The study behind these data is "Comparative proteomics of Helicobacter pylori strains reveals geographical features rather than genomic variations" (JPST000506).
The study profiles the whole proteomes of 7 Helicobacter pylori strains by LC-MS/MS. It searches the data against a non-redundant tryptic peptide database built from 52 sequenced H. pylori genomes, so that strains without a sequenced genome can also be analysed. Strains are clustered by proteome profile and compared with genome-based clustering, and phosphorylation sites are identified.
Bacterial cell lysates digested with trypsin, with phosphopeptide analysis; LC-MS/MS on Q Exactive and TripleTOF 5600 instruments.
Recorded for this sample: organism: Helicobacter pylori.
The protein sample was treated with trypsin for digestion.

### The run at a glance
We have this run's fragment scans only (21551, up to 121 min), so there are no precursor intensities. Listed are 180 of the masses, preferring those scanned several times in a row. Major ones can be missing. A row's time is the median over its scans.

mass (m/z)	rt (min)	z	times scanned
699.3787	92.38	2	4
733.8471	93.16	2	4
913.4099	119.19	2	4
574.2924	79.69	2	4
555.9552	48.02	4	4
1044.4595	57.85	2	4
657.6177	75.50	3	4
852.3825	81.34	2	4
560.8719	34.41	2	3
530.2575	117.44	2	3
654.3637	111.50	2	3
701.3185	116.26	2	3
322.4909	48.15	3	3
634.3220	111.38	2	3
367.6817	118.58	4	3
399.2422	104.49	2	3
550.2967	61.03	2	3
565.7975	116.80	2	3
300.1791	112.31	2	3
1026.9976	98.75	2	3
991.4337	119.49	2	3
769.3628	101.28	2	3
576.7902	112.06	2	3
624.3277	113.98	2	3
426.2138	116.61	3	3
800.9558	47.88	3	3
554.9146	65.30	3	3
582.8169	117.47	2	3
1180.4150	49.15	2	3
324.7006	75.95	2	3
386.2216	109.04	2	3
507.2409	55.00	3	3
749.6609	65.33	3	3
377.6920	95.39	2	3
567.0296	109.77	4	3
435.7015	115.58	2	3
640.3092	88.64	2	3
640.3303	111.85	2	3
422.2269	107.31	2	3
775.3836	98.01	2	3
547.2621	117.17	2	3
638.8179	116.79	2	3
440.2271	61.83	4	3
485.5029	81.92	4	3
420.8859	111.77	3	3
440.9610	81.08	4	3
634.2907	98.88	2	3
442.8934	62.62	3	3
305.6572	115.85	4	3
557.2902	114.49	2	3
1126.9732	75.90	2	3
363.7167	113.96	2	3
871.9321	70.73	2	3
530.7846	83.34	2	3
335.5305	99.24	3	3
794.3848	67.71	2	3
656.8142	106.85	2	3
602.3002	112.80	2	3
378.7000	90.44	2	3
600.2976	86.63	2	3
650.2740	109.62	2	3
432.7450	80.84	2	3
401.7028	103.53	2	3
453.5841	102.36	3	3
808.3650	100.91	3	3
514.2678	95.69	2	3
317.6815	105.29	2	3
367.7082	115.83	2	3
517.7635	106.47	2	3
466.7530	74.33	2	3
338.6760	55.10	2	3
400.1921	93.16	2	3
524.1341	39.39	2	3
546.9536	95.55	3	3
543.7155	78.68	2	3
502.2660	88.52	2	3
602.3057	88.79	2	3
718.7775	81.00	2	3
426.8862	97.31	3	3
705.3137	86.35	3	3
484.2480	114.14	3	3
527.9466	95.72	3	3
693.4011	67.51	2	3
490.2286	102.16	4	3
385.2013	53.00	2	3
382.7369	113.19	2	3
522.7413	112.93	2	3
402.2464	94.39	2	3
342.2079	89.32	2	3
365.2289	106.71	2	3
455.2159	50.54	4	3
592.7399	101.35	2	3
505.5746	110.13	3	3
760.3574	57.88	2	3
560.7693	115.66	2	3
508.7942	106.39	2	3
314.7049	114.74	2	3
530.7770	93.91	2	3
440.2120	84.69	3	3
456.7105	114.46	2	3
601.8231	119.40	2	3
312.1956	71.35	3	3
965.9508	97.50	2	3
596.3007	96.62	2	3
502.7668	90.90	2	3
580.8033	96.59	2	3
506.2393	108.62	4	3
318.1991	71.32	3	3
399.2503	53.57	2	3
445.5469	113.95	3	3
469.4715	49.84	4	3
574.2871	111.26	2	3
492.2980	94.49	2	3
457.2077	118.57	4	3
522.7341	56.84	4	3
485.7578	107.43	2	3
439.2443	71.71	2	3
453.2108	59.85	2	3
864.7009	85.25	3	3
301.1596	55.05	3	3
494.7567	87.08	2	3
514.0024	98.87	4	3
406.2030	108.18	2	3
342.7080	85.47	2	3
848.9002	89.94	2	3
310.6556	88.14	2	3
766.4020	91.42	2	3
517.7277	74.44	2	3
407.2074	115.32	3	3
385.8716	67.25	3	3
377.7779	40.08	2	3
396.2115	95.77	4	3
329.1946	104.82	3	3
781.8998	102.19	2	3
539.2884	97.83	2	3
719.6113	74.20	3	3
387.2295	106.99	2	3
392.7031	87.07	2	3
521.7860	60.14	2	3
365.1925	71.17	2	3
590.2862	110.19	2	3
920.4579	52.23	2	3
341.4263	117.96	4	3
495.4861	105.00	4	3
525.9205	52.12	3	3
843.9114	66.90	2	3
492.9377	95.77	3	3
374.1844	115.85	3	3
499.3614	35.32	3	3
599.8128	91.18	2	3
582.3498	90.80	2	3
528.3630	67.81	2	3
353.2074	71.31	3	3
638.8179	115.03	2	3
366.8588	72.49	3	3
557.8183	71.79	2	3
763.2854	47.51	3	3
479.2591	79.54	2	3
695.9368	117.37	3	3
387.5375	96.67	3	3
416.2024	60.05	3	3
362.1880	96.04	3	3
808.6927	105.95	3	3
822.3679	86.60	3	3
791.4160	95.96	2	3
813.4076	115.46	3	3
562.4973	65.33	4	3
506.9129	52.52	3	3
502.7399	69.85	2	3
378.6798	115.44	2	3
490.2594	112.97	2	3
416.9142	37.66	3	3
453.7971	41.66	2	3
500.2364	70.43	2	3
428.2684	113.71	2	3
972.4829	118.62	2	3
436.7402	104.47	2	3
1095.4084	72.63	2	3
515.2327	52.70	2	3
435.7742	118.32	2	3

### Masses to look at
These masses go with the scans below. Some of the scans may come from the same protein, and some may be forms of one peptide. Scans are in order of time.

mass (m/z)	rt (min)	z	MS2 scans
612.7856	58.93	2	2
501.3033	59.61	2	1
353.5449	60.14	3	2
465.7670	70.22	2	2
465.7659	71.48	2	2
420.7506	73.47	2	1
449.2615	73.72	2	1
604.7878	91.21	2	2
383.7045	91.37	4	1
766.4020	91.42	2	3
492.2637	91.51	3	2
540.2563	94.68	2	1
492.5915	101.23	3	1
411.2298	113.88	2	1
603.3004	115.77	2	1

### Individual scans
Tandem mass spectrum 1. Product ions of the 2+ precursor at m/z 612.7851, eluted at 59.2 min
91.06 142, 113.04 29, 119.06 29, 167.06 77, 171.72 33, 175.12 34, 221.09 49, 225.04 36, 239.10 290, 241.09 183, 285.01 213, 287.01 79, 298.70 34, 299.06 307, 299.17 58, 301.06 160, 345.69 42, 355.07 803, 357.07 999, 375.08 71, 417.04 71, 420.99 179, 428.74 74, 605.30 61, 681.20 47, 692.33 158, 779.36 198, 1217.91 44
Labelled peaks:
175.12,y1 +R
605.30,y6
692.33,y7 +S
779.36,y8 +S
299.17,b3 +LAN
Call: LANM(+15.99)SSSNSAAR, probability 90%
From: a variant or close relative of Cag pathogenicity island protein virB11 (virB11, A0A2Z5W9D4)

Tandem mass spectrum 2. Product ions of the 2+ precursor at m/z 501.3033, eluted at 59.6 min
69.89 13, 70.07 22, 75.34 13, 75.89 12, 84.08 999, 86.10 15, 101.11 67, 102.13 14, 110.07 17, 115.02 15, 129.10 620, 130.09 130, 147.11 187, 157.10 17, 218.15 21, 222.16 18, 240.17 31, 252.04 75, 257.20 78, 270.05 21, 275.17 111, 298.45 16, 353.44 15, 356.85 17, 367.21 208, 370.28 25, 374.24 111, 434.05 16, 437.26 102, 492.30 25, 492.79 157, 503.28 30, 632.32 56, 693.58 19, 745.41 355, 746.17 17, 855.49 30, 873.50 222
Labelled peaks:
147.11,y1 +K
218.15,y2 +A
275.17,y3 +G
374.24,y4 +V
503.28,y5 +E
632.32,y6 +E
745.41,y7 +L
873.50,y8 +K
437.26,y8^2+
257.20,b2 +KK
370.28,b3 +L
855.49,b8
129.10,y1-H2O
130.09,y1-NH3
240.17,b2-NH3
101.11,a1
492.30,prec-H2O^2+
492.79,prec-NH3^2+
157.10,internal VG
84.08,imm K-NH3
86.10,imm L/I
Call: KKLEEVGAK, probability 99%
From: Large ribosomal subunit protein bL12 (rplL, P55834)

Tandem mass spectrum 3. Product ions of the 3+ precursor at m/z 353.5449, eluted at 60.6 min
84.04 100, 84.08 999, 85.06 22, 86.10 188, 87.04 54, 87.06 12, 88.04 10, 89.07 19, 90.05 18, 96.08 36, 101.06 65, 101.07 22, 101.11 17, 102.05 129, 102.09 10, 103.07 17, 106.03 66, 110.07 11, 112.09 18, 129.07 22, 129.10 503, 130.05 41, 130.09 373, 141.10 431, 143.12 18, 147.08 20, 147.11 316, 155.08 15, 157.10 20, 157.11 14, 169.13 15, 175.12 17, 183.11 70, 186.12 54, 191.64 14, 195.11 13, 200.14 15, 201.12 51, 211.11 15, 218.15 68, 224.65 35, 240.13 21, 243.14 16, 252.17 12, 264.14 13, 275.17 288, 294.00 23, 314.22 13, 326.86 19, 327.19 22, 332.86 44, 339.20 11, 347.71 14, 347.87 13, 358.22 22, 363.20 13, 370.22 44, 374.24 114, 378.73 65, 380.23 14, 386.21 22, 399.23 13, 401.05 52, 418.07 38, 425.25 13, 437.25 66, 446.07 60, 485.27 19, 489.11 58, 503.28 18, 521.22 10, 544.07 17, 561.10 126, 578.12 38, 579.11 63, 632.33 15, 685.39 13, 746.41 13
Compared with scan 2, this peptide measures about 57.02 Da heavier. Shared peaks include that scan's y1, y2, y3, y4, y5, y6 and y8^2+. Shifted by that mass: that scan's b2 to 314.22.
Labelled peaks:
147.11,y1 +K
218.15,y2 +A
275.17,y3 +G
374.24,y4 +V
503.28,y5 +E
632.33,y6 +E
437.25,y8^2+ +KL
314.22,b2 +K(+57.02)K
685.39,b5 +LEE
129.10,y1-H2O
130.09,y1-NH3
200.14,y2-H2O
201.12,y2-NH3
485.27,y5-H2O
243.14,y5-H2O^2+
347.87,prec-NH3^3+
84.04,imm E-H2O
84.08,imm K-NH3
86.10,imm L/I
101.11,imm K
102.05,imm E
Call: K(+57.02)KLEEVGAK, probability 65%; else (+57.02)-KKLEEVGAK, probability 25%
From: Large ribosomal subunit protein bL12 (rplL, P55834)

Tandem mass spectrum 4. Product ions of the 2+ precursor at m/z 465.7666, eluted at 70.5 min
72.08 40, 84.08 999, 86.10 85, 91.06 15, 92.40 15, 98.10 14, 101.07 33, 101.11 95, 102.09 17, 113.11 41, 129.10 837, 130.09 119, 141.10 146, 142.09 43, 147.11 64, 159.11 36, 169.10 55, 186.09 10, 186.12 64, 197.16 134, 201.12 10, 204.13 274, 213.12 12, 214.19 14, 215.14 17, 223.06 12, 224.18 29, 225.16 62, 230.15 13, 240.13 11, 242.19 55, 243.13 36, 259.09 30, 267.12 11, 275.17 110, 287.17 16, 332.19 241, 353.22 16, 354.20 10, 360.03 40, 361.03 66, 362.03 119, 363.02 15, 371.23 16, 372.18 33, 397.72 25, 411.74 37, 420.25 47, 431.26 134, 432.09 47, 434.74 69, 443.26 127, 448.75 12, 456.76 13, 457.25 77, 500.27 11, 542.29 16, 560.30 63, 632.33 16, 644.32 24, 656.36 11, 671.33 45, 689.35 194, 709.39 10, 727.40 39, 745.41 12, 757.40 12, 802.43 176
Labelled peaks: none
Call: unassigned

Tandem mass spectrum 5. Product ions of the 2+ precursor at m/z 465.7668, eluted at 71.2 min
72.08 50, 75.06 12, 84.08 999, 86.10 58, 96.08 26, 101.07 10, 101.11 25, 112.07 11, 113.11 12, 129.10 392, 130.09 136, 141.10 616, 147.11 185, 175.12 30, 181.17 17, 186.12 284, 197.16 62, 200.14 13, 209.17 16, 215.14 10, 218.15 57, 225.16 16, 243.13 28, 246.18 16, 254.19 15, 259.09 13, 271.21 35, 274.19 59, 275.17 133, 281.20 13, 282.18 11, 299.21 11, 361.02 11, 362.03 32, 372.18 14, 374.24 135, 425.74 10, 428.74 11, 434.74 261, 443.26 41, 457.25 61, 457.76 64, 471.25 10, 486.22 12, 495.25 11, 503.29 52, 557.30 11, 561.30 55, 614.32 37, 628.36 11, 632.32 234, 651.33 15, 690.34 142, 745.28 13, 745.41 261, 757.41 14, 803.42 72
Against scan 2, the neutral mass is about 71.07 Da lighter. Recurring here: that scan's y1, y2, y3, y4, y5, y6 and y7. Shifted by that mass: that scan's b2 to 186.12 (b1 here), b3 to 299.21 (b2 here).
Labelled peaks:
147.11,y1 +K
218.15,y2 +A
275.17,y3 +G
374.24,y4 +V
503.29,y5 +E
632.32,y6 +E
745.41,y7 +L
186.12,b1 +(+57.02)-K
299.21,b2 +L
557.30,b4 +EE
129.10,y1-H2O
130.09,y1-NH3
200.14,y2-H2O
614.32,y6-H2O
281.20,b2-H2O
282.18,b2-NH3
271.21,a2
457.25,prec-NH3^2+
372.18,internal LEE
72.08,imm V
84.08,imm K-NH3
86.10,imm L/I
101.11,imm K
457.76,prec-NH3^2+ iso1
Call: (+57.02)-KLEEVGAK, probability 80%; else K(+57.02)LEEVGAK, probability 10%
From: Large ribosomal subunit protein bL12 (rplL, P55834)

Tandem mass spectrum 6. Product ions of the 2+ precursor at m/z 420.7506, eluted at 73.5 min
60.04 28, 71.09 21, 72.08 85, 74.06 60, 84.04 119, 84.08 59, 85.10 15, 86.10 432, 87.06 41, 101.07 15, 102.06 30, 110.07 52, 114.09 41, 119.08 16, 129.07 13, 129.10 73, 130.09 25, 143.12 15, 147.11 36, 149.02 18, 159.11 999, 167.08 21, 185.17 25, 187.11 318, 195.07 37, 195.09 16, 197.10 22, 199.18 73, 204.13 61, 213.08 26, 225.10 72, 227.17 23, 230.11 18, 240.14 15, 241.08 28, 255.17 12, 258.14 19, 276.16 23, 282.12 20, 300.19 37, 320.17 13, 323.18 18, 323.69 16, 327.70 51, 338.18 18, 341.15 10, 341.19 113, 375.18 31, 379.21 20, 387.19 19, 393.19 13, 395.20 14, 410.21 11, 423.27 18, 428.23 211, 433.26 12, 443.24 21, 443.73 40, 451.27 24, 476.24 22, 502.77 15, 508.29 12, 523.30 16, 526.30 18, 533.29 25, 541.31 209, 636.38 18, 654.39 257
Labelled peaks:
147.11,y1 +K
204.13,y2 +G
341.19,y3 +H
428.23,y4 +S
541.31,y5 +I
654.39,y6 +I
327.70,y6^2+
187.11,b2 +SV
300.19,b3 +I
129.10,y1-H2O
130.09,y1-NH3
323.18,y3-H2O
410.21,y4-H2O
523.30,y5-H2O
636.38,y6-H2O
60.04,a1
159.11,a2
197.10,internal SH-CO
199.18,internal II-CO
225.10,internal SH
227.17,internal II
282.12,internal SHG
320.17,internal ISH-H2O
338.18,internal ISH
395.20,internal ISHG
451.27,internal IISH
72.08,imm V
84.08,imm K-NH3
86.10,imm L/I
110.07,imm H
Call: SVIISHGK, probability 99%
From: Phosphate acyltransferase (plsX, O24993)

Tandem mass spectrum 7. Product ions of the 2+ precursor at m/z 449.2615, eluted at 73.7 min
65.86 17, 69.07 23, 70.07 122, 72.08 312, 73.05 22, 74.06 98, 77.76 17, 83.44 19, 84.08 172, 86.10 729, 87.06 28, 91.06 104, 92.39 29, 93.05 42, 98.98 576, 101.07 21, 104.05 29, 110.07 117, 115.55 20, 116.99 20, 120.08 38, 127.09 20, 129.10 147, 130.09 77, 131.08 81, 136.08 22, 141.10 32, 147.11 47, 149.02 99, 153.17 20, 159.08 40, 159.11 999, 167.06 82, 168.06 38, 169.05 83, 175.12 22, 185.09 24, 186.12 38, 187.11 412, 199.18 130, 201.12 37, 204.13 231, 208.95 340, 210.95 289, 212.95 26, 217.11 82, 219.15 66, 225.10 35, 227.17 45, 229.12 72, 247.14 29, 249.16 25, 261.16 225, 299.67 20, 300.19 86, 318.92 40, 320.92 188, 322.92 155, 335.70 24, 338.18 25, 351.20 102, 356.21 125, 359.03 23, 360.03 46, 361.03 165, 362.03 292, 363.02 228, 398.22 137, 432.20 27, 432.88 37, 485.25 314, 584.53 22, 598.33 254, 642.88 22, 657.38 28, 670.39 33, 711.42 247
Compared with scan 6, the neutral mass is about 57.02 Da heavier. Shared peaks include scan 6's b2, b3, y1 and y2. Moved by the same mass, divided by the ion's charge: scan 6's y3 to 398.22, y4 to 485.25, y5 to 598.33, y6 to 711.42, y6^2+ to 356.21.
Labelled peaks:
147.11,y1 +K
204.13,y2 +G
398.22,y3 +H(+57.02)
485.25,y4 +S
598.33,y5 +I
299.67,y5^2+
711.42,y6 +I
356.21,y6^2+
187.11,b2 +SV
300.19,b3 +I
129.10,y1-H2O
130.09,y1-NH3
186.12,y2-H2O
159.11,a2
199.18,internal II-CO
201.12,internal IS
227.17,internal II
72.08,imm V
84.08,imm K-NH3
86.10,imm L/I
110.07,imm H
Call: SVIISH(+57.02)GK, probability 75%
From: Phosphate acyltransferase (plsX, O24993), if the peptide is right

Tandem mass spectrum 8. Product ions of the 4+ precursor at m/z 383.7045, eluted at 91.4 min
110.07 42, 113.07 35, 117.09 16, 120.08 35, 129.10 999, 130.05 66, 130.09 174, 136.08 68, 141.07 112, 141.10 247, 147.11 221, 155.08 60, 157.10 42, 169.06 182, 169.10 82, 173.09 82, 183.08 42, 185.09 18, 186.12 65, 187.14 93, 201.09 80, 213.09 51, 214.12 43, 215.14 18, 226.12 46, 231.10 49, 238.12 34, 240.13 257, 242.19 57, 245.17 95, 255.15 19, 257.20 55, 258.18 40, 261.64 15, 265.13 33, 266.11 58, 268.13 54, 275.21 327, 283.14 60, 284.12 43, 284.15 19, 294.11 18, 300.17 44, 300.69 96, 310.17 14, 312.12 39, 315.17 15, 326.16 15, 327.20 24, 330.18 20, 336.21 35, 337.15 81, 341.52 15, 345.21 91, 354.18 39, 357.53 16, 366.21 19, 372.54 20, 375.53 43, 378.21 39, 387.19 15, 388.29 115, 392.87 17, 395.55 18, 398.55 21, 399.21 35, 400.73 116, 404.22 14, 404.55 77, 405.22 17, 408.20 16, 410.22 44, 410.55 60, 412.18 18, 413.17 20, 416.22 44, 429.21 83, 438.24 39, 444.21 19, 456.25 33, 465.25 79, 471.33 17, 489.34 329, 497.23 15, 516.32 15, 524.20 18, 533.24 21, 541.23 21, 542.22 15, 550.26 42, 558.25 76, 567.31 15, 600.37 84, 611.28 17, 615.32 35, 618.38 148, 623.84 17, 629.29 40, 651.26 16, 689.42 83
Labelled peaks:
147.11,y1 +K
275.21,y2 +K
388.29,y3 +I
489.34,y4 +T
245.17,y4^2+
618.38,y5 +E
689.42,y6 +A
345.21,y6^2+
438.24,y7^2+ +E(+57.02)
378.21,y9^3+ +KE
623.84,y10^2+ +N
416.22,y10^3+
129.10,y1-H2O
130.09,y1-NH3
257.20,y2-H2O
258.18,y2-NH3
471.33,y4-H2O
600.37,y5-H2O
300.69,y5-H2O^2+
336.21,y6-H2O^2+
615.32,y10-NH3^2+
169.06,b2-H2O
268.13,b3-H2O
444.21,internal KEE(+57.02)
558.25,internal NKEE(+57.02)
Call: EGVNKEE(+57.02)AETIKK, probability 50%; else EGVNK(+57.02)EEAETIKK, probability 10%; else EGVNKE(+57.02)EAETIKK, probability 10%
From: Large ribosomal subunit protein bL12 (rplL, P55834), if the peptide is right

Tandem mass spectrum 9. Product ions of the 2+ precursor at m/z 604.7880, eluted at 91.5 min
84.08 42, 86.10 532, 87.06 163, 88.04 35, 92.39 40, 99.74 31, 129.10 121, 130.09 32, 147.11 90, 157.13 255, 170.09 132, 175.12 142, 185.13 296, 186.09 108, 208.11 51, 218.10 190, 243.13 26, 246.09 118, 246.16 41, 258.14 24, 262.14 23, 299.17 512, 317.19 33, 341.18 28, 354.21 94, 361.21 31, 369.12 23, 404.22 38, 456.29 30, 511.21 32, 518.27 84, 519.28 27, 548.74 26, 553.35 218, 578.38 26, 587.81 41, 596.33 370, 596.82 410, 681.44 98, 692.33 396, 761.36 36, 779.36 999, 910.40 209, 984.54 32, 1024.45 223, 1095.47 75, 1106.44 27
Compared with scan 1, this peptide measures about 15.99 Da lighter. The peaks in common include scan 1's b3, y1, y7 and y8.
Labelled peaks:
175.12,y1 +R
246.16,y2 +A
317.19,y3 +A
404.22,y4 +S
518.27,y5 +N
692.33,y7 +SS
779.36,y8 +S
910.40,y9 +M
1024.45,y10 +N
185.13,b2 +LA
299.17,b3 +N
761.36,y8-H2O
157.13,a2
186.09,internal AN
218.10,internal NM-CO
246.09,internal NM
86.10,imm L/I
87.06,imm N
Call: LANMSSSNSAAR, probability 99%
From: a variant or close relative of Cag pathogenicity island protein virB11 (virB11, A0A2Z5W9D4)

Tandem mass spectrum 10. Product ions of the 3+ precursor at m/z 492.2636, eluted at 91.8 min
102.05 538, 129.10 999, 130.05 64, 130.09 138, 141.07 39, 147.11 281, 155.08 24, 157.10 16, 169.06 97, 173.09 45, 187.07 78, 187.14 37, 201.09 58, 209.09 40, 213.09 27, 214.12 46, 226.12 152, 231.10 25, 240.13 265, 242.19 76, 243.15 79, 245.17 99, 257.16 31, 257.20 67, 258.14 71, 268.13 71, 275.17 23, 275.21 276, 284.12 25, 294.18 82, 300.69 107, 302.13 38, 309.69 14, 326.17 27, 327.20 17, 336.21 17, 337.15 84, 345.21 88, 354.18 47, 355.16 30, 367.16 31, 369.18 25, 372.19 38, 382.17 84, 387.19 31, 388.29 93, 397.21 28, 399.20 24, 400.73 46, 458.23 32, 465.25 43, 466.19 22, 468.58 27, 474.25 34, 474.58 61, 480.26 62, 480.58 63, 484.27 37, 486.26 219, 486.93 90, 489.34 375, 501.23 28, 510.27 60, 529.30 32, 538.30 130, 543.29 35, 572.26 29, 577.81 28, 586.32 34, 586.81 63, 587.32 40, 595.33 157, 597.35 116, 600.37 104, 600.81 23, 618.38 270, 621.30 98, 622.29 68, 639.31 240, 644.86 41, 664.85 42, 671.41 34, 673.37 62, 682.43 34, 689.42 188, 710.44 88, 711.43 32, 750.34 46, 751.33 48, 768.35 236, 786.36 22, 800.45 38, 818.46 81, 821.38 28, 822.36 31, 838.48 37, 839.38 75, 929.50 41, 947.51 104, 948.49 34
Labelled peaks:
147.11,y1 +K
275.21,y2 +K
388.29,y3 +I
489.34,y4 +T
245.17,y4^2+
618.38,y5 +E
309.69,y5^2+
689.42,y6 +A
345.21,y6^2+
818.46,y7 +E
947.51,y8 +E
538.30,y9^2+ +K
595.33,y10^2+ +N
644.86,y11^2+ +V
673.37,y12^2+ +G
187.07,b2 +EG
786.36,b7
129.10,y1-H2O
130.09,y1-NH3
257.20,y2-H2O
600.37,y5-H2O
300.69,y5-H2O^2+
671.41,y6-H2O
336.21,y6-H2O^2+
800.45,y7-H2O
400.73,y7-H2O^2+
929.50,y8-H2O
465.25,y8-H2O^2+
529.30,y9-H2O^2+
586.32,y10-H2O^2+
586.81,y10-NH3^2+
169.06,b2-H2O
268.13,b3-H2O
382.17,b4-H2O
510.27,b5-H2O
639.31,b6-H2O
768.35,b7-H2O
102.05,a1
258.14,a3
486.26,prec-H2O^3+
157.10,internal GV
173.09,internal EA-CO
201.09,internal EA
213.09,internal ET-H2O
214.12,internal VN
231.10,internal ET
242.19,internal IK
243.15,internal NK
284.12,internal AET-H2O
302.13,internal AET
354.18,internal NKE-H2O
369.18,internal KEE-H2O
372.19,internal NKE
387.19,internal KEE
458.23,internal KEEA
501.23,internal NKEE
Call: EGVNKEEAETIKK, probability 99%
From: Large ribosomal subunit protein bL12 (rplL, P55834)

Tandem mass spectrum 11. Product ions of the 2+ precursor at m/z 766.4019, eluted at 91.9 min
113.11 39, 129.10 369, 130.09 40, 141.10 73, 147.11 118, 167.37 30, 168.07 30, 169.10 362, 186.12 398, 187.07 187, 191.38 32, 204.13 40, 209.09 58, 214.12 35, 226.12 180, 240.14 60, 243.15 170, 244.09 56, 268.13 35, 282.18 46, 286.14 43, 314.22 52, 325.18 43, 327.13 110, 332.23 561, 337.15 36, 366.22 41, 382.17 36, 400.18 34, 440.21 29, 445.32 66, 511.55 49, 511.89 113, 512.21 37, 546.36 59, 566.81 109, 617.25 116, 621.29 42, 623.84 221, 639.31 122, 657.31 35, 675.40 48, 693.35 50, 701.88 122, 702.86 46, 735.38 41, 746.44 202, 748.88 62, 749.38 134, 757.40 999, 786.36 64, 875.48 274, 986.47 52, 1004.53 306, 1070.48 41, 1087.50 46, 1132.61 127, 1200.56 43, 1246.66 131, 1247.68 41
Compared with scan 10, this peptide measures about 57.02 Da heavier. Shared peaks include that scan's b2, b7 and y1. Moved by the same mass: that scan's y2 to 332.23, y3 to 445.32, y4 to 546.36, y5 to 675.40, y6 to 746.44.
Labelled peaks:
147.11,y1 +K
332.23,y2 +K(+57.02)
445.32,y3 +I
546.36,y4 +T
675.40,y5 +E
746.44,y6 +A
875.48,y7 +E
1004.53,y8 +E
1132.61,y9 +K
566.81,y9^2+
1246.66,y10 +N
623.84,y10^2+
701.88,y12^2+ +GV
187.07,b2 +EG
286.14,b3 +V
400.18,b4 +N
657.31,b6 +KE
786.36,b7 +E
1087.50,b10 +AET
1200.56,b11 +I
693.35,b12^2+ +K(+57.02)
129.10,y1-H2O
130.09,y1-NH3
314.22,y2-H2O
268.13,b3-H2O
382.17,b4-H2O
639.31,b6-H2O
1070.48,b10-NH3
757.40,prec-H2O^2+
186.12,internal VN-CO
214.12,internal VN
243.15,internal NK
Call: EGVNKEEAETIK(+57.02)K, probability 90%
From: Large ribosomal subunit protein bL12 (rplL, P55834)

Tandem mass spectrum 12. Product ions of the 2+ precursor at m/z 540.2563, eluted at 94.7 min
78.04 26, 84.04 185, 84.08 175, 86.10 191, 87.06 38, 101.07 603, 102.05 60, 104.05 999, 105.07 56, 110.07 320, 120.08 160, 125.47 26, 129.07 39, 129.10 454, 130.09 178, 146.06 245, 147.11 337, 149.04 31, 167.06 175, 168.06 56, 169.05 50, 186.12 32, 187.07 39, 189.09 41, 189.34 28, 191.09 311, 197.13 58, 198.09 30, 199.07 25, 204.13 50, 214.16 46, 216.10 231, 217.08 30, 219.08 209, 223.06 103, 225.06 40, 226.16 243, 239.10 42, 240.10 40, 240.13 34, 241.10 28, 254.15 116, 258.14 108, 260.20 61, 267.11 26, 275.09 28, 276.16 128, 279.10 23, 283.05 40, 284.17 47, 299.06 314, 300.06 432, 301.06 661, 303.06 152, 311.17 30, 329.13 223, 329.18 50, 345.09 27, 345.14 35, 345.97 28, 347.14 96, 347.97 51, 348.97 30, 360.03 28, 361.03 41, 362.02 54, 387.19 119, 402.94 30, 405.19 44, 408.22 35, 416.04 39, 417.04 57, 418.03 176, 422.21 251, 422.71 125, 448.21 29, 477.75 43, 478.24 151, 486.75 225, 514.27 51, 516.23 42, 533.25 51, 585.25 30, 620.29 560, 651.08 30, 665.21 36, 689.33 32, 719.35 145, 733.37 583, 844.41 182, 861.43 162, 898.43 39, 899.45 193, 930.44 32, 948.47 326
Labelled peaks:
147.11,y1 +K
276.16,y2 +E
405.19,y3 +E
533.25,y4 +Q
620.29,y5 +S
733.37,y6 +L
861.43,y7 +Q
948.47,y8 +S
219.08,b2 +MS
347.14,b3 +Q
129.10,y1-H2O
130.09,y1-NH3
258.14,y2-H2O
387.19,y3-H2O
516.23,y4-NH3
844.41,y7-NH3
422.21,y7-H2O^2+
422.71,y7-NH3^2+
930.44,y8-H2O
329.13,b3-H2O
191.09,a2
198.09,internal SQ-H2O
216.10,internal SQ
311.17,internal SQL-H2O
329.18,internal SQL
345.14,internal SQE
84.04,imm E-H2O
84.08,imm K-NH3
86.10,imm L/I
101.07,imm Q
102.05,imm E
104.05,imm M
Call: MSQLSQEEK, probability 99%
From: Peptidoglycan DD-metalloendopeptidase family protein (F7218_05210, A0A7K1P0R6)

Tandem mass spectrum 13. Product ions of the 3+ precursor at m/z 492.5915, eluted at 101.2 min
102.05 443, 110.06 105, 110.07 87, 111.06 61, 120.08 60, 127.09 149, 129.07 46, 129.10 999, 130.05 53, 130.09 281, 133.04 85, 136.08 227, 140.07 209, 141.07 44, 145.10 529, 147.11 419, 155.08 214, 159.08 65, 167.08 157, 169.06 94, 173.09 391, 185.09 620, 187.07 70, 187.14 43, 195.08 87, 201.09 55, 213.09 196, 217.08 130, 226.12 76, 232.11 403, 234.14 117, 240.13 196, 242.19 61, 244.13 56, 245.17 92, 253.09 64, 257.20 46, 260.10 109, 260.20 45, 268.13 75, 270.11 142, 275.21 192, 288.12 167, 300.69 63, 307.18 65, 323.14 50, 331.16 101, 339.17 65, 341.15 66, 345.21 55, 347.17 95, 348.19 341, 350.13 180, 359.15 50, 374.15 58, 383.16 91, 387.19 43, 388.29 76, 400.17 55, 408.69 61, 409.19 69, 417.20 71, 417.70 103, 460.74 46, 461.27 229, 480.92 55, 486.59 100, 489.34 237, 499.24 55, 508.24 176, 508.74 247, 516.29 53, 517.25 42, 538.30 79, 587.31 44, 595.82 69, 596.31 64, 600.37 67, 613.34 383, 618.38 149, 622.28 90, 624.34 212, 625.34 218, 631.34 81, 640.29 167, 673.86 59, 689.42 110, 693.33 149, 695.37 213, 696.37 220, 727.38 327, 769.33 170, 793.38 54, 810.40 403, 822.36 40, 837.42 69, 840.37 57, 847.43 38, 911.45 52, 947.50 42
Against scan 10, this peptide measures about 0.98 Da heavier. The peaks in common include scan 10's y3, y4, y4^2+, y5, y6, y6^2+, y8 and y9^2+. Shifted by that mass, divided by the ion's charge: that scan's y10^2+ to 595.82, y12^2+ to 673.86.
Labelled peaks:
147.11,y1 +K
275.21,y2 +K
388.29,y3 +I
489.34,y4 +T
245.17,y4^2+
618.38,y5 +E
689.42,y6 +A
345.21,y6^2+
947.50,y8 +EE
538.30,y9^2+ +K
595.82,y10^2+ +N(+0.98)
673.86,y12^2+ +GV
187.07,b2 +EG
129.10,y1-H2O
130.09,y1-NH3
257.20,y2-H2O
600.37,y5-H2O
300.69,y5-H2O^2+
169.06,b2-H2O
268.13,b3-H2O
383.16,b4-H2O
640.29,b6-H2O
769.33,b7-H2O
840.37,b8-H2O
102.05,a1
159.08,a2
486.59,prec-H2O^3+
387.19,internal KEE
Call: EGVN(+0.98)KEEAETIKK, probability 99%
From: Large ribosomal subunit protein bL12 (rplL, P55834)

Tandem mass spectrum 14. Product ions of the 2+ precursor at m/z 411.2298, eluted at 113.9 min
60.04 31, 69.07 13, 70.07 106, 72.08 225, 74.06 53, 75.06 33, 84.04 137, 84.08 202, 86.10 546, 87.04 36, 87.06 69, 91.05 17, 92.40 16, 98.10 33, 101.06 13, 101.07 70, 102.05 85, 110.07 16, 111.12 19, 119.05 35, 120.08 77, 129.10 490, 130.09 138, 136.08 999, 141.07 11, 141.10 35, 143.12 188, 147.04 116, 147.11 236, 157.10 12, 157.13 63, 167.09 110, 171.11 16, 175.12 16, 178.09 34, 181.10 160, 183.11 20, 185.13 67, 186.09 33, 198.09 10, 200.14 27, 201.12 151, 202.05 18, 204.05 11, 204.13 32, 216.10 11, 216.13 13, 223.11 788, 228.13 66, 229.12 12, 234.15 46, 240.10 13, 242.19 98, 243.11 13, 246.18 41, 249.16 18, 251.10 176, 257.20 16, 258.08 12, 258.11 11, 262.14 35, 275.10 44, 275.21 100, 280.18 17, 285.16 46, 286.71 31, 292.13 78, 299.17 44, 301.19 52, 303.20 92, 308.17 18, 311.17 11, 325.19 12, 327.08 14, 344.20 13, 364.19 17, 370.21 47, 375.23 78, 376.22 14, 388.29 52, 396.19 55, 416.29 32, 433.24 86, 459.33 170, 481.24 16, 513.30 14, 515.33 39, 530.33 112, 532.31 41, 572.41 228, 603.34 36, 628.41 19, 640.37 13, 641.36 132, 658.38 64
Labelled peaks:
147.11,y1 +K
246.18,y2 +V
303.20,y3 +G
416.29,y4 +I
530.33,y5 +N
658.38,y6 +Q
292.13,b2 +YQ
129.10,y1-H2O
130.09,y1-NH3
513.30,y5-NH3
641.36,y6-NH3
275.10,b2-NH3
285.16,internal NIG
72.08,imm V
84.04,imm Q-NH3
84.08,imm K-NH3
86.10,imm L/I
87.06,imm N
101.07,imm Q
136.08,imm Y
Call: YQNIGVK, probability 95%
From: Sodium:proton antiporter (AA973_04325, A0A1A9H9A5)

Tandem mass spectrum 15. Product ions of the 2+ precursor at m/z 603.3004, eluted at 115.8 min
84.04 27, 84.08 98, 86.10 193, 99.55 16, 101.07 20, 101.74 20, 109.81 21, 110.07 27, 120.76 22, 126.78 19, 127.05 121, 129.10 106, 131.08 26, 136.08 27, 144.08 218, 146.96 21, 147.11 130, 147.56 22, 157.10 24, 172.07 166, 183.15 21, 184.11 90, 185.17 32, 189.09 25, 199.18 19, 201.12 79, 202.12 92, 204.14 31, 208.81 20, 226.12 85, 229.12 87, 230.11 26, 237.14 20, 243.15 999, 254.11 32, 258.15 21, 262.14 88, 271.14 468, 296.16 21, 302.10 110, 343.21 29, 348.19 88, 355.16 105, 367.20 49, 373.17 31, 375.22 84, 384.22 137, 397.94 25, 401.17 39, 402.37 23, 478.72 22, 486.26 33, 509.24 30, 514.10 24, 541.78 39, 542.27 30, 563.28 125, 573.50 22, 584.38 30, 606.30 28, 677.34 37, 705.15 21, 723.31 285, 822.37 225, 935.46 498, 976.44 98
Labelled peaks:
147.11,y1 +K
204.14,y2 +G
348.19,y4 +GS
563.28,y7 +GGT
723.31,y8 +C(+57.02)
822.37,y9 +V
935.46,y10 +I
172.07,b1 +(+57.02)-N
271.14,b2 +V
384.22,b3 +I
129.10,y1-H2O
254.11,b2-NH3
367.20,b3-NH3
144.08,a1
243.15,a2
84.08,imm K-NH3
86.10,imm L/I
Call: (+57.02)-NVIVC(+57.02)GGTGSGK, probability 85%
From: Cag pathogenicity island protein virB11 (virB11, A0A2Z5W9D4)

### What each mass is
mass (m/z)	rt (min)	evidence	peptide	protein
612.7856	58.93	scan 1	LANM(+15.99)SSSNSAAR	a variant or close relative of virB11
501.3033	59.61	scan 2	KKLEEVGAK	rplL
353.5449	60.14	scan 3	K(+57.02)KLEEVGAK (site uncertain)	rplL
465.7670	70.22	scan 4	unlabelled	-
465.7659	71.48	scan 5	(+57.02)-KLEEVGAK (site uncertain)	rplL
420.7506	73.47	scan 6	SVIISHGK	plsX
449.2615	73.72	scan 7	SVIISH(+57.02)GK (uncertain)	plsX, if the peptide is right
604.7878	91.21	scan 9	LANMSSSNSAAR	a variant or close relative of virB11
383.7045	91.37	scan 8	EGVNKEE(+57.02)AETIKK (uncertain)	rplL, if the peptide is right
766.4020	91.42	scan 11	EGVNKEEAETIK(+57.02)K	rplL
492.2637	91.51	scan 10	EGVNKEEAETIKK	rplL
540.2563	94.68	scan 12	MSQLSQEEK	Peptidoglycan DD-metalloendopeptidase family protein (A0A7K1P0R6)
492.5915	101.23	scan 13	EGVN(+0.98)KEEAETIKK	rplL
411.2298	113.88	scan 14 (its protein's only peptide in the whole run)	YQNIGVK	Sodium:proton antiporter (A0A1A9H9A5) (rests on one peptide)
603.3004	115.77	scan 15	(+57.02)-NVIVC(+57.02)GGTGSGK	virB11

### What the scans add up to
- Scans 1, 9 and 15: 2 peptides of Cag pathogenicity island protein virB11 (virB11, A0A2Z5W9D4) or of its close relatives.
- Scans 2, 3, 5, 10, 11 and 13: 3 peptides of Large ribosomal subunit protein bL12 (rplL, P55834). These scans cover residues 101-121 of its 125 residues. Scan 8 may belong here too.